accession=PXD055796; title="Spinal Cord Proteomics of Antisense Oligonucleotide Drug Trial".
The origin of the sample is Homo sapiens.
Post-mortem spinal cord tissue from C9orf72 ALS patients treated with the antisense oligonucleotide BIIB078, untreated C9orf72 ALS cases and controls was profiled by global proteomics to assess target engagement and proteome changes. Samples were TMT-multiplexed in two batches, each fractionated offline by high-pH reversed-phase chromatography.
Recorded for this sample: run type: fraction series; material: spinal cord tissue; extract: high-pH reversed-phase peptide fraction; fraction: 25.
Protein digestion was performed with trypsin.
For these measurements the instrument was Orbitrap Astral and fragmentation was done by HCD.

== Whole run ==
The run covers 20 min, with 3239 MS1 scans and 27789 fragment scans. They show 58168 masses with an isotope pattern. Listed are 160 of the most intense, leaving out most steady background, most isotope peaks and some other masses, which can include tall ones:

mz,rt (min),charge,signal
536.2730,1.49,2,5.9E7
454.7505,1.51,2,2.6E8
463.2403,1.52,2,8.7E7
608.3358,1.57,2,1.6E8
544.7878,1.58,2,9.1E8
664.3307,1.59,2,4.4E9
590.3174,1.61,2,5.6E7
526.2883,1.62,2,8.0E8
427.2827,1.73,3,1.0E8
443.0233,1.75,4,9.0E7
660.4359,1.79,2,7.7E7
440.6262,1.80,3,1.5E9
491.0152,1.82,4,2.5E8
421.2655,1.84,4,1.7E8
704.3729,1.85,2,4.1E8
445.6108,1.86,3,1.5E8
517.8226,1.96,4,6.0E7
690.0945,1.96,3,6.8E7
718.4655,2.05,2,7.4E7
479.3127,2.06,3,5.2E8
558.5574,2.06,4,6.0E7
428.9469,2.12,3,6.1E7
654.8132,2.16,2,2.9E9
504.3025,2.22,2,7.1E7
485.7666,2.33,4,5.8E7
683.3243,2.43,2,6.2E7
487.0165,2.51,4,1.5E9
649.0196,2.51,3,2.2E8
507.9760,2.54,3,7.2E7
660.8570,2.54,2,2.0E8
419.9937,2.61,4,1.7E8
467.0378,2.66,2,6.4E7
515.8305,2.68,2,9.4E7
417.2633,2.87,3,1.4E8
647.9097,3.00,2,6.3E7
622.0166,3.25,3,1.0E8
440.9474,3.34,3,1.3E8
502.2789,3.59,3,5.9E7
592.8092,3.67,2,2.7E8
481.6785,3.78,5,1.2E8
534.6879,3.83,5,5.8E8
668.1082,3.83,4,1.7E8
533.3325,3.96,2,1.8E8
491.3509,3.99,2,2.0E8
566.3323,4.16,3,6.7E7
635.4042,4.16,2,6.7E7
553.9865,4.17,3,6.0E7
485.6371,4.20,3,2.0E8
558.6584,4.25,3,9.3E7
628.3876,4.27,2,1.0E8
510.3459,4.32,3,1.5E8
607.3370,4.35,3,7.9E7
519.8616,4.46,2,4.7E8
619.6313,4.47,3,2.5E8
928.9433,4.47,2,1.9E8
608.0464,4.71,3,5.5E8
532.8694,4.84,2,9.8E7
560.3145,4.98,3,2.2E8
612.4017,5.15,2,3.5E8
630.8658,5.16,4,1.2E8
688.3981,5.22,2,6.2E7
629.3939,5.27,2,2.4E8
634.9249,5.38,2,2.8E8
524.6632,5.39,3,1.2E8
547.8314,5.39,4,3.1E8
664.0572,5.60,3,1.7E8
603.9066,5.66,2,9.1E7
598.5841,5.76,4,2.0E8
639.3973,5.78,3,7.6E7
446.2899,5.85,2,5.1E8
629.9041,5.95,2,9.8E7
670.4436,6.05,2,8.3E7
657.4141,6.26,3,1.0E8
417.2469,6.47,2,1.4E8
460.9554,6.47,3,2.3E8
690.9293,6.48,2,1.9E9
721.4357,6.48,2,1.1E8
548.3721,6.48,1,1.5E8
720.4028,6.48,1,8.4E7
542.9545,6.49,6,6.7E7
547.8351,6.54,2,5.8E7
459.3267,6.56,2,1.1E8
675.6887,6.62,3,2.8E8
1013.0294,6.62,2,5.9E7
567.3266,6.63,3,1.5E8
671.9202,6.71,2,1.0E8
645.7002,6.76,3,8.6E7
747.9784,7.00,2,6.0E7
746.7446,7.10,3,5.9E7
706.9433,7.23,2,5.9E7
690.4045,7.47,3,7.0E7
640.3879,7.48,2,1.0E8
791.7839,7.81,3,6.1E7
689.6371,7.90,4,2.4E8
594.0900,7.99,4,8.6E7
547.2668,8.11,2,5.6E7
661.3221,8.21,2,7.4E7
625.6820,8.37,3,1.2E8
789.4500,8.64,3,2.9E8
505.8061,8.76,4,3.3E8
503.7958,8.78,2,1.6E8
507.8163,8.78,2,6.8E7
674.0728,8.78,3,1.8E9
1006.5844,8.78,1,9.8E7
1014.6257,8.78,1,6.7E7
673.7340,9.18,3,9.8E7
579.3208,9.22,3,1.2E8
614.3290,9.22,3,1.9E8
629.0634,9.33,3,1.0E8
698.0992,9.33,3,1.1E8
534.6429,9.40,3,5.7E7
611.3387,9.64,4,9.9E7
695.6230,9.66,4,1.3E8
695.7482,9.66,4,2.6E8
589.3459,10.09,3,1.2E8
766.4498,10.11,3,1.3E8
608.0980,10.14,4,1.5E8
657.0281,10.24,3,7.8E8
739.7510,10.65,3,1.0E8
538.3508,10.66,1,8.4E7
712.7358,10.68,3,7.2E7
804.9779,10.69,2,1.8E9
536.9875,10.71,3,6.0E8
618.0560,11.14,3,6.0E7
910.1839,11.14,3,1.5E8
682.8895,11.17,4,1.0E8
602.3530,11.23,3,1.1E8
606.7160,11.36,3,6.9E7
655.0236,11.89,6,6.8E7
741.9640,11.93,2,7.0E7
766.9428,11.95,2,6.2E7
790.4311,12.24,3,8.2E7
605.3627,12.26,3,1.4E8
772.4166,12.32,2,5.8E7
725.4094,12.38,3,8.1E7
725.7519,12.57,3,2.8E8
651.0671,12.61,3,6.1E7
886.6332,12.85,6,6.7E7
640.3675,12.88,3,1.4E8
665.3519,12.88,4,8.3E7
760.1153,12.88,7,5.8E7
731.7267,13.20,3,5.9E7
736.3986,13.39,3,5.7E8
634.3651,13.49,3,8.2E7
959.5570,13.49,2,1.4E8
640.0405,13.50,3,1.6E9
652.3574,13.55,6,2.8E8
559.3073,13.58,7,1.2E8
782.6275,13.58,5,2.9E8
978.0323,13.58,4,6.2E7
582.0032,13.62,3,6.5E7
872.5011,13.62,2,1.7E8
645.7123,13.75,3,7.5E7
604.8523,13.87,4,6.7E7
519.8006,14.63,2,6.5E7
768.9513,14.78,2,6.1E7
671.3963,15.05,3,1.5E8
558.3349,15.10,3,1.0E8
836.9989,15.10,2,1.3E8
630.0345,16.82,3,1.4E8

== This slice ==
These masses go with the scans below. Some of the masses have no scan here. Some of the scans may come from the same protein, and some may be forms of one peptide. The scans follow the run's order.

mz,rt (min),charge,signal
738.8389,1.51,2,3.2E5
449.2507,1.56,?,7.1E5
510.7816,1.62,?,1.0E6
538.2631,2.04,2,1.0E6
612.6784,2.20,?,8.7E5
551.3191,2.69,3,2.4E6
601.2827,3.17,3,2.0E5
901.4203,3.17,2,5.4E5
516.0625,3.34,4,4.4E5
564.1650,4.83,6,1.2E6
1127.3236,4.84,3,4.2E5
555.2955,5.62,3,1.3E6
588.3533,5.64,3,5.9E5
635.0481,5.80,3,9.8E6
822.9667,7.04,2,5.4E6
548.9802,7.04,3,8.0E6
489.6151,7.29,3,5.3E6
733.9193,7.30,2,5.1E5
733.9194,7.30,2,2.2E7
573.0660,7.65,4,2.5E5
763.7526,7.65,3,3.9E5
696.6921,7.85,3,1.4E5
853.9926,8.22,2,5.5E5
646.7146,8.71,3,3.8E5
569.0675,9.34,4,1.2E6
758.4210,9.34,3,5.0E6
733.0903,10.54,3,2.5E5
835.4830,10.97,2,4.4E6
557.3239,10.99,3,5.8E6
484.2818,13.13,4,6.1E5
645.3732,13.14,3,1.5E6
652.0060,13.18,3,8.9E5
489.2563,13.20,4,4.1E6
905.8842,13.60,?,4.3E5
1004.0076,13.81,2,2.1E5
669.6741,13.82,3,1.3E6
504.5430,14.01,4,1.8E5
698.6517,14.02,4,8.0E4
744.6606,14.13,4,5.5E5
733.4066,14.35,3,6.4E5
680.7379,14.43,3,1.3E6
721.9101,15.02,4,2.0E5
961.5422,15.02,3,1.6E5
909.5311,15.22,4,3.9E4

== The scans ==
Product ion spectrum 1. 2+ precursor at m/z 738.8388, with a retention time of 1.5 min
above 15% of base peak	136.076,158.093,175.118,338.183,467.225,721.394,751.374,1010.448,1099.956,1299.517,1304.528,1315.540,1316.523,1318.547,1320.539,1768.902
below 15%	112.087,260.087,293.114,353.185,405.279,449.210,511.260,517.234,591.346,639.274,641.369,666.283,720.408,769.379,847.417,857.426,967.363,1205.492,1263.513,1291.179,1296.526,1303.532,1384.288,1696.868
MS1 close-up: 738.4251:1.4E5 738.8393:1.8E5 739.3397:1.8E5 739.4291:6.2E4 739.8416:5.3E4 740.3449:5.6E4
Best candidate: (+304.21)-QASC(+57.02)SGDEYR (very strong, 99%)
Annotation: 175.118: y1 | 338.183: y2 | 467.225: y3 | 639.274: y5 | 591.346: b3 | 751.374: b4 | 1010.448: b7 | 158.093: y1-NH3 | 449.210: y3-H2O | 405.279: a1 | 260.087: int(SGD) | 112.087: imm R-NH3 | 136.076: imm Y

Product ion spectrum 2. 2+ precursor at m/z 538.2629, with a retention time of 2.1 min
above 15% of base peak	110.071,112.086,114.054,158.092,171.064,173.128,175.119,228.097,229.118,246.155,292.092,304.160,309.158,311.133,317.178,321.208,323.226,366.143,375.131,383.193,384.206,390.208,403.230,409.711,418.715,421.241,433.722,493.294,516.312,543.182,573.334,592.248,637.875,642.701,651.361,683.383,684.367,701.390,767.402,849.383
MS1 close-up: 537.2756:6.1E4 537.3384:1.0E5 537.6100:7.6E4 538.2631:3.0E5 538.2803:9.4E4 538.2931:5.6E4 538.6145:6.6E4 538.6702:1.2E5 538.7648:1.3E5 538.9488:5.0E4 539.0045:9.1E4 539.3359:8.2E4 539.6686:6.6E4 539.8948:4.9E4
Best candidate: (+42.01)-ANM(+15.99)QGLVER (very strong, 99%)
Annotation: 175.119: y1 | 304.160: y2 | 403.230: y3 | 516.312: y4 | 573.334: y5 | 701.390: y6 | 114.054: b1 | 228.097: b2 | 375.131: b3 | 158.092: y1-NH3 | 683.383: y6-H2O | 684.367: y6-NH3 | 311.133: b3-CH4SO | 543.182: b5-NH3 | 229.118: int(VE) | 112.086: imm R-NH3

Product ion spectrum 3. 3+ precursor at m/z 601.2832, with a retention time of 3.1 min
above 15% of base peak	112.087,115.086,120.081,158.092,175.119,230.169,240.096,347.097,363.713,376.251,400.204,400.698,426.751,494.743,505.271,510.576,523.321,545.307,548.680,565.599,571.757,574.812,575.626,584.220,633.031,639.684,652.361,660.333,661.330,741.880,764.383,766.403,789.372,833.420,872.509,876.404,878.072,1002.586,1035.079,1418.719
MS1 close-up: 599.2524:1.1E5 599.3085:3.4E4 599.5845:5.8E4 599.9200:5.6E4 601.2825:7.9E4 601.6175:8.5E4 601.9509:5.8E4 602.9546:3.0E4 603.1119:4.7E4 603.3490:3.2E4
Best candidate: (+304.21)-AFENC(+57.02)SEDLQER (very strong, 99%)
Annotation: 175.119: y1 | 545.307: y4 | 660.333: y5 | 789.372: y6 | 876.404: y7 | 376.251: b1 | 523.321: b2 | 652.361: b3 | 766.403: b4 | 158.092: y1-NH3 | 112.087: imm R-NH3 | 120.081: imm F

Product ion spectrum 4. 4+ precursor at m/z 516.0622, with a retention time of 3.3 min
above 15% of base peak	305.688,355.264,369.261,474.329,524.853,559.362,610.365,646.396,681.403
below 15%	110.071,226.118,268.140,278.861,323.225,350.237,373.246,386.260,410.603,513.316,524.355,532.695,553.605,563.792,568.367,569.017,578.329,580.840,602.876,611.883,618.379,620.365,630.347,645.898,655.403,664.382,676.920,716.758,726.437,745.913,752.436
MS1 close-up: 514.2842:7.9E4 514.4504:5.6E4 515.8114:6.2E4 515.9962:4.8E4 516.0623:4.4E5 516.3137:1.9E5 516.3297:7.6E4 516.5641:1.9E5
Best candidate: (+304.21)-K(+304.21)PLTSSSAAPQRPI (very strong, 99%)
Annotation: 513.316: y4 | 610.365: y5 | 305.688: y5^2 | 681.403: y6 | 752.436: y7 | 369.261: b1^2 | 474.329: b3^2 | 524.853: b4^2 | 568.367: b5^2 | 611.883: b6^2 | 655.403: b7^2 | 726.437: b9^2 | 664.382: y6-NH3 | 559.362: b5-H2O^2 | 602.876: b6-H2O^2 | 646.396: b7-H2O^2 | 226.118: int(PQ)

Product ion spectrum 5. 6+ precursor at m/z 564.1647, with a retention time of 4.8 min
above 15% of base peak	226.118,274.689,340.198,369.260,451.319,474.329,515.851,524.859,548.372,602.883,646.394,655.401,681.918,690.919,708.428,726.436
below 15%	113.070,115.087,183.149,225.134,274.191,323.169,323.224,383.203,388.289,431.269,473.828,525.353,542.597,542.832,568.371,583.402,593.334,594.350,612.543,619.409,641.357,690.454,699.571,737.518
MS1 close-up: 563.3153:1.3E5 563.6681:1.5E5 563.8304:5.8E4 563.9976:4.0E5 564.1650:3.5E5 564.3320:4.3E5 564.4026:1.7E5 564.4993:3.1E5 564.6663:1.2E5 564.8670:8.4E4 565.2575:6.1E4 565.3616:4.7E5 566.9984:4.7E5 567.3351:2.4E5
Best candidate: (+304.21)-K(+304.21)PLTSSSAAPQ(+0.98)RPISTQRTAAAPK(+304.21) via the M+2 peak (very weak, 35%); else (+304.21)-K(+304.21)PLTSSSAAPQRPISTQ(+0.98)RTAAAPK(+304.21) via the M+2 peak (very weak, 30%); else (+304.21)-K(+304.21)PLTSSSAAPQRPISTQRTAAAPK(+304.21) via the M+3 peak (very weak, 25%)
Annotation, assuming the first: 451.319: y1 | 548.372: y2 | 274.689: y2^2 | 619.409: y3 | 690.454: y4 | 737.518: b1 | 369.260: b1^2 | 474.329: b3^2 | 524.859: b4^2 | 568.371: b5^2 | 655.401: b7^2 | 690.919: b8^2 | 726.436: b9^2 | 515.851: b4-H2O^2 | 602.883: b6-H2O^2 | 646.394: b7-H2O^2 | 681.918: b8-H2O^2 | 383.203: int(PQ(+0.98)R)

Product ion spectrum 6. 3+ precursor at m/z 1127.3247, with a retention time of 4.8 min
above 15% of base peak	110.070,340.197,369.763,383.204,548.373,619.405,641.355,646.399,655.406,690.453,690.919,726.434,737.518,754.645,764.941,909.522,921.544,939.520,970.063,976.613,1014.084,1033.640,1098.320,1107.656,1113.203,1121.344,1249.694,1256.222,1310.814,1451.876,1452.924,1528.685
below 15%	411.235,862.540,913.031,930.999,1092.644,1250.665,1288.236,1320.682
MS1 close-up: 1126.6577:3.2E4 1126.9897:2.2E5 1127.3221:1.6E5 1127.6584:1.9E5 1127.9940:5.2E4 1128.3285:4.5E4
Best candidate: (+304.21)-K(+304.21)PLTSSSAAPQRPISTQ(+0.98)RTAAAPK(+304.21) via the M+2 peak (very weak, 35%); else (+304.21)-K(+304.21)PLTSSSAAPQ(+0.98)RPISTQRTAAAPK(+304.21) via the M+2 peak (very weak, 30%); else (+304.21)-K(+304.21)PLTSSSAAPQRPISTQRTAAAPK(+304.21) via the M+3 peak (very weak, 15%)
Annotation, assuming the first: 548.373: y2 | 619.405: y3 | 690.453: y4 | 862.540: y6 | 737.518: b1 | 655.406: b7^2 | 690.919: b8^2 | 1451.876: b9 | 726.434: b9^2 | 764.941: y12-NH3^2 | 646.399: b7-H2O^2 | 1107.656: b16-NH3^2

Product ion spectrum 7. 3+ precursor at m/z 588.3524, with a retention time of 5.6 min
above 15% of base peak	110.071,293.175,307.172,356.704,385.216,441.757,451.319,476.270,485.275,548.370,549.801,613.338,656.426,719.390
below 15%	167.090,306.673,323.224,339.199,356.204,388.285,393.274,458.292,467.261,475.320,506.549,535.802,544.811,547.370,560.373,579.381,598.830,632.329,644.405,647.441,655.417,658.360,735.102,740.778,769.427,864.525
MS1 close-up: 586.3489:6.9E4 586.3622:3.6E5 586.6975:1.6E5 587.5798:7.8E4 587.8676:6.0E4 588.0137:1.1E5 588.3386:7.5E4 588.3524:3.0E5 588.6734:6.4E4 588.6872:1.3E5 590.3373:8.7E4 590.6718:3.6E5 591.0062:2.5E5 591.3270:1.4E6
Best candidate: (+304.21)-NGHVGISFVPK(+304.21) (very strong, 99%)
Annotation: 451.319: y1 | 548.370: y2 | 647.441: y3 | 476.270: b2 | 613.338: b3 | 307.172: b3^2 | 356.704: b4^2 | 769.427: b5 | 385.216: b5^2 | 441.757: b6^2 | 485.275: b7^2 | 864.525: y5-NH3 | 549.801: b8-H2O^2 | 110.071: imm H

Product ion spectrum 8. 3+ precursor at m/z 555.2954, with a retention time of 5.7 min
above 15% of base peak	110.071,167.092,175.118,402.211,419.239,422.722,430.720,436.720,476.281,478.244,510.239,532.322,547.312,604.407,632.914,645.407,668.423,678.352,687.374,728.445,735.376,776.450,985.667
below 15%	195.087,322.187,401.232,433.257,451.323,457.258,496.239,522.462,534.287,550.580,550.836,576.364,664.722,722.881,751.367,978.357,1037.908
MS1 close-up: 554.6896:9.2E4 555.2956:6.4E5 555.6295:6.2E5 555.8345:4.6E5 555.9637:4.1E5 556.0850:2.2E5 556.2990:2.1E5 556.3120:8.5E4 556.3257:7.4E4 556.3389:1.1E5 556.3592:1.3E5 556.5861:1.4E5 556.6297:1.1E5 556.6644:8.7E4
Best candidate: (+304.21)-GGGAMGHM(+15.99)LLPFR (moderate, 75%); else (+304.21)-GGGAM(+15.99)GHMLLPFR (very weak, 25%)
Annotation, assuming the first: 175.118: y1 | 322.187: y2 | 419.239: y3 | 532.322: y4 | 645.407: y5 | 476.281: b3 | 547.312: b4 | 678.352: b5 | 735.376: b6 | 436.720: b7^2 | 510.239: b8^2 | 402.211: y3-NH3 | 728.445: y6-CH4SO | 167.092: int(GH-CO) | 195.087: int(GH) | 110.071: imm H

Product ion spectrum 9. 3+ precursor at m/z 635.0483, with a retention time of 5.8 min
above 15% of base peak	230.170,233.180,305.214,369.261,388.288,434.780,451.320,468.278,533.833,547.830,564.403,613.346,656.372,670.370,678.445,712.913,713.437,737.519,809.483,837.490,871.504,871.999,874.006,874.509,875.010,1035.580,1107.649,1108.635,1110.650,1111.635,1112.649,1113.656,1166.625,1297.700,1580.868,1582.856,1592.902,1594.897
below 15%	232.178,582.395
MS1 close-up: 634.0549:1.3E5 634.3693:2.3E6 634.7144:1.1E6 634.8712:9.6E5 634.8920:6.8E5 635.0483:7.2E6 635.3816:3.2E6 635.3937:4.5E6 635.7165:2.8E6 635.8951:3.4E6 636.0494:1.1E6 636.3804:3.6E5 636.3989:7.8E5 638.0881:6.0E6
Best candidate: (+304.21)-K(+304.21)MPEMNIK(+304.21) (very strong, 99%)
Annotation: 451.320: y1 | 564.403: y2 | 678.445: y3 | 809.483: y4 | 1035.580: y6 | 1166.625: y7 | 737.519: b1 | 369.261: b1^2 | 434.780: b2^2 | 547.830: b4^2 | 613.346: b5^2 | 670.370: b6^2 | 305.214: intact tag

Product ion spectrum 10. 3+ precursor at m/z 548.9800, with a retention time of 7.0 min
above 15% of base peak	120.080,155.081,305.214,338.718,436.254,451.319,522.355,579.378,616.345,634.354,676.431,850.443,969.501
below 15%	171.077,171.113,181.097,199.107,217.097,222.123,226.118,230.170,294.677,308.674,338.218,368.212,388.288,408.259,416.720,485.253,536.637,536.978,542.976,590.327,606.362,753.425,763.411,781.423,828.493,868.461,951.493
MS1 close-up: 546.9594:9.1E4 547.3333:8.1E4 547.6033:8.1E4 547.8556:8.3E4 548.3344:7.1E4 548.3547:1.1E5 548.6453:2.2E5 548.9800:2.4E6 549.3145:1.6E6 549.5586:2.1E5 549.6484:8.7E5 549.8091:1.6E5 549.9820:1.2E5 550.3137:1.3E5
Best candidate: (+304.21)-MPTFSTPGAK(+304.21) (very strong, 99%)
Annotation: 451.319: y1 | 522.355: y2 | 579.378: y3 | 676.431: y4 | 338.718: y4^2 | 436.254: b1 | 634.354: b3 | 781.423: b4 | 868.461: b5 | 969.501: b6 | 616.345: b3-H2O | 763.411: b4-H2O | 850.443: b5-H2O | 951.493: b6-H2O | 408.259: a1 | 606.362: a3 | 753.425: a4 | 542.976: precursor-H2O^3 | 155.081: int(PG) | 171.113: int(PT-CO) | 181.097: int(PT-H2O) | 199.107: int(PT) | 226.118: int(PGA) | 120.080: imm F | 305.214: intact tag

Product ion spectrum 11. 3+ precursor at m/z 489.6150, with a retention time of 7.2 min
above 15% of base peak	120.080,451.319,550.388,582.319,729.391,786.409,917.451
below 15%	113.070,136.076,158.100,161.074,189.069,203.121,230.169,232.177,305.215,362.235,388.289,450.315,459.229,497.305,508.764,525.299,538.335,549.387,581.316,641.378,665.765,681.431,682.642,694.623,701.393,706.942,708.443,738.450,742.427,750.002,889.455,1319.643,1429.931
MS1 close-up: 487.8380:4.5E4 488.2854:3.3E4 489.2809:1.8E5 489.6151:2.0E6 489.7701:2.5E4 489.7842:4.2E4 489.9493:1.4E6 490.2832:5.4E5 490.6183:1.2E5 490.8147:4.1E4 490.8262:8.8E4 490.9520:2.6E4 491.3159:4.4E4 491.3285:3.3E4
Best candidate: (+304.21)-GYGFGMVK(+304.21) (very strong, 99%)
Annotation: 451.319: y1 | 550.388: y2 | 681.431: y3 | 738.450: y4 | 362.235: b1 | 525.299: b2 | 582.319: b3 | 729.391: b4 | 786.409: b5 | 917.451: b6 | 497.305: a2 | 701.393: a4 | 889.455: a6 | 161.074: int(GM-CO) | 189.069: int(GM) | 120.080: imm F | 136.076: imm Y | 305.215: intact tag

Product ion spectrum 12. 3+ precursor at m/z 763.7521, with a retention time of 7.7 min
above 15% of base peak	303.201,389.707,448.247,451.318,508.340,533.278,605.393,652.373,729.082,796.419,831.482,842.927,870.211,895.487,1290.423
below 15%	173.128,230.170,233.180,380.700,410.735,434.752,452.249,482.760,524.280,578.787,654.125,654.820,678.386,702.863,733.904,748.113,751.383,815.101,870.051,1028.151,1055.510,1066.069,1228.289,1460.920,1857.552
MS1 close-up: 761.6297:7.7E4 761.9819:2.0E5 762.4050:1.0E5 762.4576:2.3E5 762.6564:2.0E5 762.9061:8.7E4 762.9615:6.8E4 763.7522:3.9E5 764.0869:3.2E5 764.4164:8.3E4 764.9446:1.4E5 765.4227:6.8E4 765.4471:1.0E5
Best candidate: (+304.21)-M(+15.99)LSSGVC(+57.02)TSTVQLPGK(+304.21) (very strong, 99%)
Annotation: 451.318: y1 | 508.340: y2 | 605.393: y3 | 303.201: y3^2 | 452.249: b1 | 652.373: b3 | 796.419: b5 | 895.487: b6 | 1055.510: b7

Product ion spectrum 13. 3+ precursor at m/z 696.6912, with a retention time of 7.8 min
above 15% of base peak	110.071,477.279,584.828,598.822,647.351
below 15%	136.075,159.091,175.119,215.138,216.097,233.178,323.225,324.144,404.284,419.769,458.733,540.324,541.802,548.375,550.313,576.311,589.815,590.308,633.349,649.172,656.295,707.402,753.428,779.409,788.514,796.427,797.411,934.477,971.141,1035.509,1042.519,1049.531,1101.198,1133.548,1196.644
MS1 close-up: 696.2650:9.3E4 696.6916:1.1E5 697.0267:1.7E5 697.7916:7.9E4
Best candidate: (+304.21)-VYWTNWHTGTISYR (strong, 90%)
Annotation: 175.119: y1 | 797.411: y7 | 934.477: y8 | 404.284: b1 | 753.428: b3 | 779.409: y7-H2O | 458.733: y8-H2O^2 | 110.071: imm H | 136.075: imm Y | 159.091: imm W

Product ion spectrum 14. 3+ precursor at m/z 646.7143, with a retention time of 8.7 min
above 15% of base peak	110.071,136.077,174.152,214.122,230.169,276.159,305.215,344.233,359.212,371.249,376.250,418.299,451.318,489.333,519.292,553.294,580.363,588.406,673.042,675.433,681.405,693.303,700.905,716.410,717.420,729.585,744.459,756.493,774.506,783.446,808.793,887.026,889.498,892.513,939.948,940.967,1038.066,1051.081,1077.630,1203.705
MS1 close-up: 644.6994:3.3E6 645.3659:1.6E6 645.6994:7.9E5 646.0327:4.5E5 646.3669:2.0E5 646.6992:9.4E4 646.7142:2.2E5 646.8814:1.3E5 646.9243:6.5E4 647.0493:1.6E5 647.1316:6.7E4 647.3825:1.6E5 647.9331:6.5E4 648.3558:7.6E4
Best candidate: (+304.21)-ALVSVVNSFHEK(+304.21) (very strong, 99%)
Annotation: 451.318: y1 | 580.363: y2 | 717.420: y3 | 359.212: y3^2 | 376.250: b1 | 489.333: b2 | 588.406: b3 | 675.433: b4 | 774.506: b5 | 756.493: b5-H2O | 1203.705: b9-H2O | 110.071: imm H | 305.215: intact tag

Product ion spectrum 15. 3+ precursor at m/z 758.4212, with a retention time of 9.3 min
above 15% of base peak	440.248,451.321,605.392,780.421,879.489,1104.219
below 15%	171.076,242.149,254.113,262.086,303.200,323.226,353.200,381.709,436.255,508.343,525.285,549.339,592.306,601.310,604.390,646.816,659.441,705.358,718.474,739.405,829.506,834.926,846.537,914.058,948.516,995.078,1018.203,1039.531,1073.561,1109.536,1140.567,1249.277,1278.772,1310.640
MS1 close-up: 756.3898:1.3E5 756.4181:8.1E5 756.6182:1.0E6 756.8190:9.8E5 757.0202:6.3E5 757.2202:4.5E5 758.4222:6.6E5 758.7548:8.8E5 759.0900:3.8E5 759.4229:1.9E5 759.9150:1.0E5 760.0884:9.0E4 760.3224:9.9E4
Compared with scan 12, this peptide measures about 15.99 Da lighter. Recurring here: that scan's y1, y2, y3 and y3^2. Shifted by that mass: that scan's b1 to 436.255, b5 to 780.421, b6 to 879.489, b7 to 1039.531.
Best candidate: (+304.21)-MLSSGVC(+57.02)TSTVQLPGK(+304.21) (very strong, 99%)
Annotation: 451.321: y1 | 508.343: y2 | 605.392: y3 | 303.200: y3^2 | 718.474: y4 | 846.537: y5 | 436.255: b1 | 549.339: b2 | 780.421: b5 | 879.489: b6 | 1039.531: b7 | 1140.567: b8 | 829.506: y5-NH3 | 1310.640: b10-H2O | 242.149: int(QL) | 262.086: int(C(+57.02)T)

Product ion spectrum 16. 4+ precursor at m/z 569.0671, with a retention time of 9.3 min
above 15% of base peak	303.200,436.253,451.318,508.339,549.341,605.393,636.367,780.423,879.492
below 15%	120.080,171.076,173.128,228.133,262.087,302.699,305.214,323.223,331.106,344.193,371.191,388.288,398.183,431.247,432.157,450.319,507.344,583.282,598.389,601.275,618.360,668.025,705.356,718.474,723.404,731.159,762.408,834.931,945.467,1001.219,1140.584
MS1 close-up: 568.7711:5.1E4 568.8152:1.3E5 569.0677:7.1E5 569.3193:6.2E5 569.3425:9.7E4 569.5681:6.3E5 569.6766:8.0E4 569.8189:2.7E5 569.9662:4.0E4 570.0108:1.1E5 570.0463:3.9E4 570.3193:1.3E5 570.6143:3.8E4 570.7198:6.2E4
Same neutral mass as scan 15, in a different charge state and at about the same time. Shared peaks include that scan's b2, b5, b6, y1, y2, y3, y3^2 and y4.
Best candidate: (+304.21)-MLSSGVC(+57.02)TSTVQLPGK(+304.21) (very strong, 99%)
Annotation: 451.318: y1 | 508.339: y2 | 605.393: y3 | 303.200: y3^2 | 718.474: y4 | 436.253: b1 | 549.341: b2 | 636.367: b3 | 723.404: b4 | 780.423: b5 | 879.492: b6 | 618.360: b3-H2O | 762.408: b5-H2O | 228.133: int(VQ) | 262.087: int(C(+57.02)T) | 305.214: intact tag

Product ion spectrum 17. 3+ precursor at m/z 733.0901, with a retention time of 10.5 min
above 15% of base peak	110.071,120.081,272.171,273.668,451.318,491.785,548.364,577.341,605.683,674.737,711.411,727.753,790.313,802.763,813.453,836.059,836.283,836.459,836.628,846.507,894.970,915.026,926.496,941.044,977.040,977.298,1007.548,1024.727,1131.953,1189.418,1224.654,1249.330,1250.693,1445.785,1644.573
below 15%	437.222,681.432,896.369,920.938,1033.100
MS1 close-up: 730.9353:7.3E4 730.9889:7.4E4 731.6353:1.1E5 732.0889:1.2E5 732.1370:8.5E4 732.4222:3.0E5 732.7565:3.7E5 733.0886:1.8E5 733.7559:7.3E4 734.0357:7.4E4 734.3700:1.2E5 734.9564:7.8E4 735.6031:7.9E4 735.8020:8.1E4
Best candidate: (+304.21)-QIADIHVAFQSMVK(+304.21) via the M+2 peak (very weak, 30%)
Annotation: 451.318: y1 | 681.432: y3 | 491.785: b6^2 | 110.071: imm H | 120.081: imm F

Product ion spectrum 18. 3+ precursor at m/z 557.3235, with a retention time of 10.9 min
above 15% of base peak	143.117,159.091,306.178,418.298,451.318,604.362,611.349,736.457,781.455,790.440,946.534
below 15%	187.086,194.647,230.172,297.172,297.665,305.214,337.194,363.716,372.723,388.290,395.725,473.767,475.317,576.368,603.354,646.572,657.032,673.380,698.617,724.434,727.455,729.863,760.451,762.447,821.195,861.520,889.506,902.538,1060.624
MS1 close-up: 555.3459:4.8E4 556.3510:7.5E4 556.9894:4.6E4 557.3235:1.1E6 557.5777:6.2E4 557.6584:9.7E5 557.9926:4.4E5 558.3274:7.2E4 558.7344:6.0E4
Best candidate: (+304.21)-LGEWVGLC(+57.02)K(+304.21) (very strong, 99%)
Annotation: 451.318: y1 | 611.349: y2 | 306.178: y2^2 | 724.434: y3 | 781.455: y4 | 418.298: b1 | 475.317: b2 | 604.362: b3 | 790.440: b4 | 889.506: b5 | 946.534: b6 | 297.665: y2-NH3^2 | 576.368: a3 | 762.447: a4 | 159.091: imm W | 305.214: intact tag

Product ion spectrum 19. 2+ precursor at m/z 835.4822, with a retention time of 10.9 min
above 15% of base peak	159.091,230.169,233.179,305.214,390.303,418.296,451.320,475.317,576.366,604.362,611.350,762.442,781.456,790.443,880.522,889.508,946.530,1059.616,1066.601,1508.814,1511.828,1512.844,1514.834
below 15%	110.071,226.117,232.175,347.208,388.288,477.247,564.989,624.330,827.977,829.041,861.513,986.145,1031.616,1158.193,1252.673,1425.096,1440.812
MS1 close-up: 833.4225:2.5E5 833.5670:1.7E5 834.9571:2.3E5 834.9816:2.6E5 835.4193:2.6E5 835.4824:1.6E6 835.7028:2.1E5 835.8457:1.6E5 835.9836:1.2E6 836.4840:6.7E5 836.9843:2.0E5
The same neutral mass as scan 18, at another charge and at about the same time. Recurring here: scan 18's b2, b3, b4, b5, b6, y1, y2 and y4.
Best candidate: (+304.21)-LGEWVGLC(+57.02)K(+304.21) (very strong, 99%)
Annotation: 451.320: y1 | 611.350: y2 | 781.456: y4 | 880.522: y5 | 1066.601: y6 | 1252.673: y8 | 418.296: b1 | 475.317: b2 | 604.362: b3 | 790.443: b4 | 889.508: b5 | 946.530: b6 | 1059.616: b7 | 390.303: a1 | 576.366: a3 | 762.442: a4 | 861.513: a5 | 1031.616: a7 | 159.091: imm W | 305.214: intact tag

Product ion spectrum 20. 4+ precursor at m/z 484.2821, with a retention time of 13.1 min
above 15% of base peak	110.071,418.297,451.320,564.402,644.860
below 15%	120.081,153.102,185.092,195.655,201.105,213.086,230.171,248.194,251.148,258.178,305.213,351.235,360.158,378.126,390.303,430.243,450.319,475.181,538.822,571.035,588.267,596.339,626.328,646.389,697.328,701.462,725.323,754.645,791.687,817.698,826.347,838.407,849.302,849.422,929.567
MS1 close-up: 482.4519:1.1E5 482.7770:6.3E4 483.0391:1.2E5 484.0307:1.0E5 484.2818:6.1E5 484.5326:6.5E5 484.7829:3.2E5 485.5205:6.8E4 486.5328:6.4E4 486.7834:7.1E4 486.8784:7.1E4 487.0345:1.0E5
Best candidate: (+304.21)-IPMPDFDLHLK(+304.21) (very strong, 99%)
Annotation: 451.320: y1 | 564.402: y2 | 701.462: y3 | 351.235: y3^2 | 929.567: y5 | 538.822: y6^2 | 596.339: y7^2 | 644.860: y8^2 | 430.243: y8^3 | 418.297: b1 | 646.389: b3 | 390.303: a1 | 185.092: int(PD-CO) | 213.086: int(PD) | 251.148: int(LH) | 378.126: int(DFD) | 475.181: int(PDFD) | 588.267: int(PDFDL) | 725.323: int(PDFDLH) | 110.071: imm H | 120.081: imm F | 305.213: intact tag

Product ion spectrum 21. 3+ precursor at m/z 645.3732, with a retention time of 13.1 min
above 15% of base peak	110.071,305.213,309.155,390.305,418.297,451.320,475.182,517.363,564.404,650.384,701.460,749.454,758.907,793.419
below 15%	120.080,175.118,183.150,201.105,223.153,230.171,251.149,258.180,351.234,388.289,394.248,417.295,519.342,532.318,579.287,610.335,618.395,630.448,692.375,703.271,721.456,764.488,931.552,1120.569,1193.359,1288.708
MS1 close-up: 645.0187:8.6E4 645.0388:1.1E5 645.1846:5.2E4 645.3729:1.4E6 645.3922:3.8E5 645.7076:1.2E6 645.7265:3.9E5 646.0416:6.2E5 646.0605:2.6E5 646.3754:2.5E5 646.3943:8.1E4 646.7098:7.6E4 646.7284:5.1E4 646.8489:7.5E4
Same neutral mass as scan 20, in a different charge state and at about the same time. Recurring here: that scan's b1, y1, y2, y3 and y3^2.
Best candidate: (+304.21)-IPMPDFDLHLK(+304.21) (very strong, 99%)
Annotation: 451.320: y1 | 564.404: y2 | 701.460: y3 | 351.234: y3^2 | 1288.708: y8 | 758.907: y10^2 | 418.297: b1 | 1120.569: b7 | 390.305: a1 | 618.395: a3 | 223.153: int(LH-CO) | 251.149: int(LH) | 475.182: int(PDFD) | 703.271: int(PMPDFD) | 110.071: imm H | 120.080: imm F | 305.213: intact tag

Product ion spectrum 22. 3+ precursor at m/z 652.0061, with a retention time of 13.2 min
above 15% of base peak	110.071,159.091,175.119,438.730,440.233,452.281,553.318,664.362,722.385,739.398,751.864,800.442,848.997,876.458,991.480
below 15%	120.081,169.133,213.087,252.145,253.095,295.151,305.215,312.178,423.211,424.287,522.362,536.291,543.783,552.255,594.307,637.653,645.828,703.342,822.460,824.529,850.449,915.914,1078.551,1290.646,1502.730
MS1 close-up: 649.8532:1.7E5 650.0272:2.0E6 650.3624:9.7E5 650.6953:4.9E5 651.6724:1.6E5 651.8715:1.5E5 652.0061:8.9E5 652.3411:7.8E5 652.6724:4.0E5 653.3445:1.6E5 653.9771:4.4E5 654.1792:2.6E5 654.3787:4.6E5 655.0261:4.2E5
Best candidate: (+304.21)-FPDWLDHWLQHR (very strong, 99%)
Annotation: 175.119: y1 | 312.178: y2 | 440.233: y3 | 553.318: y4 | 739.398: y5 | 876.458: y6 | 438.730: y6^2 | 991.480: y7 | 1290.646: y9 | 645.828: y9^2 | 703.342: y10^2 | 1502.730: y11 | 751.864: y11^2 | 452.281: b1 | 664.362: b3 | 850.449: b4 | 1078.551: b6 | 295.151: y2-NH3 | 423.211: y3-NH3 | 536.291: y4-NH3 | 543.783: y8-H2O^2 | 424.287: a1 | 213.087: int(PD) | 253.095: int(DH) | 552.255: int(WLDH) | 110.071: imm H | 120.081: imm F | 159.091: imm W | 305.215: intact tag

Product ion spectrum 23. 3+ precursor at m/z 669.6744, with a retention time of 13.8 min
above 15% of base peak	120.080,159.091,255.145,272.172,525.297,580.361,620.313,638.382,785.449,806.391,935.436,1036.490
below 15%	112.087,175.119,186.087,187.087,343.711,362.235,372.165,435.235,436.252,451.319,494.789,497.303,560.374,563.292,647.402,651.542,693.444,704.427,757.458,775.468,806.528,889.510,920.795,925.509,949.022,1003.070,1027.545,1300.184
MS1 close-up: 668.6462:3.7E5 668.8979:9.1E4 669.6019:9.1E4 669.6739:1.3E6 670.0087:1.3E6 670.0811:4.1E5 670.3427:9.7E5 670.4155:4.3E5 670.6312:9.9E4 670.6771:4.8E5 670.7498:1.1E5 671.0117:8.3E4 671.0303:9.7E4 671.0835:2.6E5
Best candidate: (+304.21)-GYLFWTEWGQYPR (very strong, 99%)
Annotation: 175.119: y1 | 272.172: y2 | 435.235: y3 | 563.292: y4 | 620.313: y5 | 806.391: y6 | 935.436: y7 | 1036.490: y8 | 362.235: b1 | 525.297: b2 | 638.382: b3 | 785.449: b4 | 255.145: y2-NH3 | 497.303: a2 | 757.458: a4 | 186.087: int(GQ) | 372.165: int(WGQ) | 112.087: imm R-NH3 | 120.080: imm F | 159.091: imm W
Another precursor seems to contribute: (+304.21)-AALSGANVLTLIEK(+304.21) (3+, m/z 670.08): 451.319: y1 | 560.374: b3 | 580.361: y2 | 647.402: b4 | 693.444: y3 | 704.427: b5 | 806.528: y4 | 889.510: b7

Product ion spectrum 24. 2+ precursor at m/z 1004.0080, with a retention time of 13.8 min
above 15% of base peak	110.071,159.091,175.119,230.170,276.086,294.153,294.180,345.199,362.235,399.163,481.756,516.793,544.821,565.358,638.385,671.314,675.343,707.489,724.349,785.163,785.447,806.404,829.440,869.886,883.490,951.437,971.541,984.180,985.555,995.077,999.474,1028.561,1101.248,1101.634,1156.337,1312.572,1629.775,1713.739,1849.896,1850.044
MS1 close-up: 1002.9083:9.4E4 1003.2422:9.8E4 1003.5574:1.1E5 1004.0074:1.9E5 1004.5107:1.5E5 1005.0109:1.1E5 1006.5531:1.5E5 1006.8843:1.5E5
The same neutral mass as scan 23, in a different charge state and at about the same time. Recurring here: that scan's b1, b3, b4, y1 and y6.
Best candidate: (+304.21)-GYLFWTEWGQYPR (very strong, 99%)
Annotation: 175.119: y1 | 806.404: y6 | 362.235: b1 | 638.385: b3 | 785.447: b4 | 971.541: b5 | 159.091: imm W

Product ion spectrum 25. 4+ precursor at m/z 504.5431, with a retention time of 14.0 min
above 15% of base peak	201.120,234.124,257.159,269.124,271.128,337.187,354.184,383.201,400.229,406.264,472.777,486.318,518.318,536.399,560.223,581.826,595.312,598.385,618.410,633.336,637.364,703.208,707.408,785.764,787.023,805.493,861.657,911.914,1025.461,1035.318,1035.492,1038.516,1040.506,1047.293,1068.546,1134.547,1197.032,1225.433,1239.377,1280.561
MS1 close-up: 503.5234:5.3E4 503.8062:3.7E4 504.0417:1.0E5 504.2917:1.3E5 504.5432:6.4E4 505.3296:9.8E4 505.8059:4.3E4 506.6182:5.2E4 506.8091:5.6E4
Best candidate: (+304.21)-TVLWPNGLSLDIPAGR via the M+2 peak (weak, 60%)
Annotation: 400.229: y4 | 257.159: y5^2 | 406.264: b1 | 618.410: b3 | 383.201: y4-NH3

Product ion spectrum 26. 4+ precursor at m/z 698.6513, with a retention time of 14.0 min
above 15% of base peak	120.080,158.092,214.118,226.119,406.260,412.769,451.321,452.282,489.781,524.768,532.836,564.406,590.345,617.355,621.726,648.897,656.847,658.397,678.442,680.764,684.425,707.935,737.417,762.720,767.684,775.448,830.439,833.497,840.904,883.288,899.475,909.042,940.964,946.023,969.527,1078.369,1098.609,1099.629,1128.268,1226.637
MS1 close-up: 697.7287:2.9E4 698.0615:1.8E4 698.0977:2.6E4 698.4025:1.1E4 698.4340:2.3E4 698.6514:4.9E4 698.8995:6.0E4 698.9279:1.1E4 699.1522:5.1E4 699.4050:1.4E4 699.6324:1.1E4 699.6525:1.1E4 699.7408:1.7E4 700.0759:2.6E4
Best candidate: (+304.21)-TPSFGISAPQVSIPDVNVNLK(+304.21) (strong, 90%)
Annotation: 451.321: y1 | 564.406: y2 | 678.442: y3 | 658.397: y9^2 | 406.260: b1 | 590.345: b3 | 737.417: b4 | 120.080: imm F

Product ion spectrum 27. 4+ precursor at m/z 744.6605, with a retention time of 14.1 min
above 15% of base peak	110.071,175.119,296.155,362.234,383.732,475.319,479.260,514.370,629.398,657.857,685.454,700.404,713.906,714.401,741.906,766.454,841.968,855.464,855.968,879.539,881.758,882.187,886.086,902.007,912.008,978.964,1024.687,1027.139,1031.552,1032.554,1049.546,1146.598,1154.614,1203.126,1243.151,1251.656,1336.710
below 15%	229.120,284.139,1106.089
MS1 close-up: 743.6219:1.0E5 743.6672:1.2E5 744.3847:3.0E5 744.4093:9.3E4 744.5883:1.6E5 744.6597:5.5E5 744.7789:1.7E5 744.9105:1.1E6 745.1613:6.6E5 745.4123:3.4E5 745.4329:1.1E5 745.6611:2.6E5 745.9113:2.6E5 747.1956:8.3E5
Best candidate: (+304.21)-GIPLNDQDRIPWLC(+57.02)NLHDILLR (very strong, 99%)
Annotation: 175.119: y1 | 514.370: y4 | 629.398: y5 | 766.454: y6 | 383.732: y6^2 | 879.539: y7 | 1031.552: y16^2 | 362.234: b1 | 475.319: b2 | 685.454: b4 | 713.906: b10^2 | 855.464: b12^2 | 912.008: b13^2 | 229.120: int(DI) | 284.139: int(PW) | 479.260: int(LHDI) | 110.071: imm H | 714.401: b10^2 13C | 855.968: b12^2 13C

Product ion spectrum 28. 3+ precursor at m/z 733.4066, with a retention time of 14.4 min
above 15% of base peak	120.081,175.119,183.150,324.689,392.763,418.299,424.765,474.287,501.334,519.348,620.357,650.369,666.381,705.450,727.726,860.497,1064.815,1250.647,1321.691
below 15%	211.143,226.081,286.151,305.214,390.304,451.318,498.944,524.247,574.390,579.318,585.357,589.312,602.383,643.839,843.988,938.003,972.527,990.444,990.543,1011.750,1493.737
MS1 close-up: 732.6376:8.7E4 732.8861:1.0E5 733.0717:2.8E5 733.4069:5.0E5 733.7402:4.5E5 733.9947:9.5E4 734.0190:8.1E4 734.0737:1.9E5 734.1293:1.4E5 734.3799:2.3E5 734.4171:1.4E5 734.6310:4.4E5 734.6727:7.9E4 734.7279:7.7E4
Best candidate: (+304.21)-ITM(+15.99)PIAFNEPLSFLQR via the M+1 peak (very strong, 99%)
Annotation: 175.119: y1 | 650.369: y5 | 860.497: y7 | 1250.647: y10 | 1321.691: y11 | 418.299: b1 | 519.348: b2 | 666.381: b3 | 286.151: y2-NH3 | 972.527: y8-NH3 | 501.334: b2-H2O | 602.383: b3-CH4SO | 390.304: a1 | 183.150: int(PI-CO) | 211.143: int(PI) | 120.081: imm F | 305.214: intact tag

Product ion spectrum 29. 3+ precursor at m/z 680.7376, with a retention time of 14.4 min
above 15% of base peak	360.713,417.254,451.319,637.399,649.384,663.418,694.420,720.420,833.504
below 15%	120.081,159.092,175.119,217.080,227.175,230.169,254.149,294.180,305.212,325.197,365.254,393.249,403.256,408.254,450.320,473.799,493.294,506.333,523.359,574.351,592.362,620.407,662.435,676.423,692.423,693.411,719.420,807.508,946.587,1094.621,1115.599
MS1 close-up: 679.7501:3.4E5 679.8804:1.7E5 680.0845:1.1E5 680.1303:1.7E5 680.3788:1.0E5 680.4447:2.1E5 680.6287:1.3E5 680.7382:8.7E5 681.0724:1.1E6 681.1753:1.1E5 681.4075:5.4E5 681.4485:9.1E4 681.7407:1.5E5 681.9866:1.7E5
Best candidate: (+304.21)-STVGALLASELGWK(+304.21) (very strong, 99%)
Annotation: 451.319: y1 | 637.399: y2 | 694.420: y3 | 807.508: y4 | 1094.621: y7 | 493.294: b2 | 592.362: b3 | 649.384: b4 | 720.420: b5 | 833.504: b6 | 946.587: b7 | 574.351: b3-H2O | 692.423: a5 | 217.080: int(SE) | 227.175: int(LL) | 159.092: imm W | 305.212: intact tag

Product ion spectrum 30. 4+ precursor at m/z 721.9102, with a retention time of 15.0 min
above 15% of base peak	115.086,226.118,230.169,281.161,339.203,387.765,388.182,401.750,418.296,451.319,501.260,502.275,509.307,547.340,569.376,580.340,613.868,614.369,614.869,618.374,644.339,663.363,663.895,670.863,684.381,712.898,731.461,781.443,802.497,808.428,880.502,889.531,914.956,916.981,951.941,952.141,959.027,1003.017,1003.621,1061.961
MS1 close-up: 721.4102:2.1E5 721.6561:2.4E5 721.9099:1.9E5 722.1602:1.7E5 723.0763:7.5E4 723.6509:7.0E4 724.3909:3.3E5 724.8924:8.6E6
Best candidate: (+304.21)-LEALASPQIVAAFTSQAVDQSK(+304.21) via the M+2 peak (strong, 90%)
Annotation: 451.319: y1 | 781.443: y4 | 880.502: y5 | 418.296: b1 | 547.340: b2 | 618.374: b3 | 731.461: b4 | 802.497: b5 | 889.531: b6 | 339.203: int(PQI) | 388.182: int(TSQA) | 509.307: int(PQIVA) | 580.340: int(PQIVAA)

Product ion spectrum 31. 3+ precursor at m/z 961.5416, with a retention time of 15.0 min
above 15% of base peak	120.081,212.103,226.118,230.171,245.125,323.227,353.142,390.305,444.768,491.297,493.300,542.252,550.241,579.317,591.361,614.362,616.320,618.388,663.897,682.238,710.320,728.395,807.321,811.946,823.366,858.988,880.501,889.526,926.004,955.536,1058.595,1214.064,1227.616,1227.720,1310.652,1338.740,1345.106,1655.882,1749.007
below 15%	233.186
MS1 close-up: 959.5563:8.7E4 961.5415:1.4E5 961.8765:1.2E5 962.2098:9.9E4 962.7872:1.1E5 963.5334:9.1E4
Best candidate: (+304.21)-LEALASPQIVAAFTSQAVDQSK(+304.21) (weak, 60%)
Annotation: 880.501: y5 | 1655.882: y13 | 889.526: b6 | 1227.720: b9 | 390.305: a1 | 955.536: precursor-H2O^3 | 120.081: imm F

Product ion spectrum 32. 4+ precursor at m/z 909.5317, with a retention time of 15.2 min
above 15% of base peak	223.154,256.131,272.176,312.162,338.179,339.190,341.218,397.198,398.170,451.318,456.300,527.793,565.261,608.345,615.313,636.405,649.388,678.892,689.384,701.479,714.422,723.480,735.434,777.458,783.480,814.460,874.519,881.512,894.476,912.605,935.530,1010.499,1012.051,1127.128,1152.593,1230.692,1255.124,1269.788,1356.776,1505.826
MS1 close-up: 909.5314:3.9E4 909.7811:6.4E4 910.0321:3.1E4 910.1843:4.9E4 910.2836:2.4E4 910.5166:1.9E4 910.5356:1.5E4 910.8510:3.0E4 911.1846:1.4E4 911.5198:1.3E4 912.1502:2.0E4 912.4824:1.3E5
Best candidate: (+304.21)-EREPSLQLVLTALDGGTPALSASLPIHIK(+304.21) (strong, 90%)
Annotation: 451.318: y1 | 456.300: y5^2 | 1269.788: y9 | 1356.776: b9 | 678.892: b9^2 | 735.434: b10^2 | 935.530: b14^2 | 1127.128: b19^2 | 874.519: y15-H2O^2 | 256.131: int(GTP) | 341.218: int(QLV)

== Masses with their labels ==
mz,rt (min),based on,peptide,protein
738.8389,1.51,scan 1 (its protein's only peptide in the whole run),(+304.21)-QASC(+57.02)SGDEYR,PGM3 (rests on one peptide)
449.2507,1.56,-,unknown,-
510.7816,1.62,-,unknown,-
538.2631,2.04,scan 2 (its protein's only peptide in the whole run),(+42.01)-ANM(+15.99)QGLVER,CAP2 (rests on one peptide)
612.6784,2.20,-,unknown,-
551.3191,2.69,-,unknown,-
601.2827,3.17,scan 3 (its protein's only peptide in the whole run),(+304.21)-AFENC(+57.02)SEDLQER,CBR3 (rests on one peptide)
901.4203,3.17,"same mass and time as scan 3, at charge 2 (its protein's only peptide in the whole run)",(+304.21)-AFENC(+57.02)SEDLQER,CBR3 (rests on one peptide)
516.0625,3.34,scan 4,(+304.21)-K(+304.21)PLTSSSAAPQRPI,MAPRE1
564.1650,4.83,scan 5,(+304.21)-K(+304.21)PLTSSSAAPQ(+0.98)RPISTQRTAAAPK(+304.21) via the M+2 peak (uncertain),MAPRE1
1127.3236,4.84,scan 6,(+304.21)-K(+304.21)PLTSSSAAPQRPISTQ(+0.98)RTAAAPK(+304.21) via the M+2 peak (uncertain),MAPRE1
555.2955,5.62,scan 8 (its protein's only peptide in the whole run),(+304.21)-GGGAMGHM(+15.99)LLPFR (site uncertain),SDR39U1 (rests on one peptide)
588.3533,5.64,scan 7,(+304.21)-NGHVGISFVPK(+304.21),FLNA
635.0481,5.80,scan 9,(+304.21)-K(+304.21)MPEMNIK(+304.21),AHNAK
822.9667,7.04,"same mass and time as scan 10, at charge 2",(+304.21)-MPTFSTPGAK(+304.21),AHNAK
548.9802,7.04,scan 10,(+304.21)-MPTFSTPGAK(+304.21),AHNAK
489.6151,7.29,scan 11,(+304.21)-GYGFGMVK(+304.21),VDAC3
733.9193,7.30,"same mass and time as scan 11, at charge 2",(+304.21)-GYGFGMVK(+304.21),VDAC3
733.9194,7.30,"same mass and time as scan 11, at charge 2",(+304.21)-GYGFGMVK(+304.21),VDAC3
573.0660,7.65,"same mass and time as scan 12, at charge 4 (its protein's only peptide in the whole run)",(+304.21)-M(+15.99)LSSGVC(+57.02)TSTVQLPGK(+304.21),RDH11 (rests on one peptide)
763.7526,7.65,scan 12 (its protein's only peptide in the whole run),(+304.21)-M(+15.99)LSSGVC(+57.02)TSTVQLPGK(+304.21),RDH11 (rests on one peptide)
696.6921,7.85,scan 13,(+304.21)-VYWTNWHTGTISYR,LRP1
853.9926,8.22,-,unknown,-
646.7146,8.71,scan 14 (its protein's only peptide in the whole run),(+304.21)-ALVSVVNSFHEK(+304.21),SYNE1 (rests on one peptide)
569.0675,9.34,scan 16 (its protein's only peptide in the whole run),(+304.21)-MLSSGVC(+57.02)TSTVQLPGK(+304.21),RDH11 (rests on one peptide)
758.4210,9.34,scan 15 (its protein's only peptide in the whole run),(+304.21)-MLSSGVC(+57.02)TSTVQLPGK(+304.21),RDH11 (rests on one peptide)
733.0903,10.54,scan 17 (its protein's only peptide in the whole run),(+304.21)-QIADIHVAFQSMVK(+304.21) via the M+2 peak (only a guess),"SYNE1, if the peptide is right (rests on one peptide)"
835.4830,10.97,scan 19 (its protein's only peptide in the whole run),(+304.21)-LGEWVGLC(+57.02)K(+304.21),RPS12 (rests on one peptide)
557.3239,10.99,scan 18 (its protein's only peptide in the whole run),(+304.21)-LGEWVGLC(+57.02)K(+304.21),RPS12 (rests on one peptide)
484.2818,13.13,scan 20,(+304.21)-IPMPDFDLHLK(+304.21),AHNAK
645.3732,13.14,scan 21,(+304.21)-IPMPDFDLHLK(+304.21),AHNAK
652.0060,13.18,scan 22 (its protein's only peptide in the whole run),(+304.21)-FPDWLDHWLQHR,STEAP3 (rests on one peptide)
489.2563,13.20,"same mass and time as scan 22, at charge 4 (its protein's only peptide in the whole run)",(+304.21)-FPDWLDHWLQHR,STEAP3 (rests on one peptide)
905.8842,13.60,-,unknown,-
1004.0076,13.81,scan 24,(+304.21)-GYLFWTEWGQYPR,LRP1
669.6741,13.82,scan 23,(+304.21)-GYLFWTEWGQYPR,LRP1
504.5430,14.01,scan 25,(+304.21)-TVLWPNGLSLDIPAGR via the M+2 peak (uncertain),"LRP1, if the peptide is right"
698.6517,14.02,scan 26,(+304.21)-TPSFGISAPQVSIPDVNVNLK(+304.21),AHNAK
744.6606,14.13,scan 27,(+304.21)-GIPLNDQDRIPWLC(+57.02)NLHDILLR,IDNK
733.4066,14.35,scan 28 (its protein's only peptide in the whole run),(+304.21)-ITM(+15.99)PIAFNEPLSFLQR via the M+1 peak,OSBPL2 (rests on one peptide)
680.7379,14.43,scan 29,(+304.21)-STVGALLASELGWK(+304.21),IDNK
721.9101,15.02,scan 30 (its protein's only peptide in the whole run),(+304.21)-LEALASPQIVAAFTSQAVDQSK(+304.21) via the M+2 peak,COG7 (rests on one peptide)
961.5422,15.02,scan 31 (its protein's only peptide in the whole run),(+304.21)-LEALASPQIVAAFTSQAVDQSK(+304.21) (uncertain),"COG7, if the peptide is right (rests on one peptide)"
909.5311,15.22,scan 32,(+304.21)-EREPSLQLVLTALDGGTPALSASLPIHIK(+304.21),PCDHGC3

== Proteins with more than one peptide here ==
- Scans 4, 5 and 6: 2 peptides of Microtubule-associated protein RP/EB family member 1 (MAPRE1, Q15691). These scans cover residues 151-174 of its 268 residues.
- Scans 9, 10, 20, 21 and 26: 4 peptides of Neuroblast differentiation-associated protein AHNAK (AHNAK, Q09666). These scans cover residues 633-642, 807-814, 2963-2973 and 5184-5204 of its 5890 residues.
- Scans 13, 23 and 24: 2 peptides of Prolow-density lipoprotein receptor-related protein 1 (LRP1, Q07954). These scans cover residues 2020-2032 and 3914-3927 of its 4544 residues. Scan 25 may belong here too.
- Scans 27 and 29: 2 peptides of Probable gluconokinase (IDNK, Q5T6J7). These scans cover residues 18-31 and 50-71 of its 187 residues.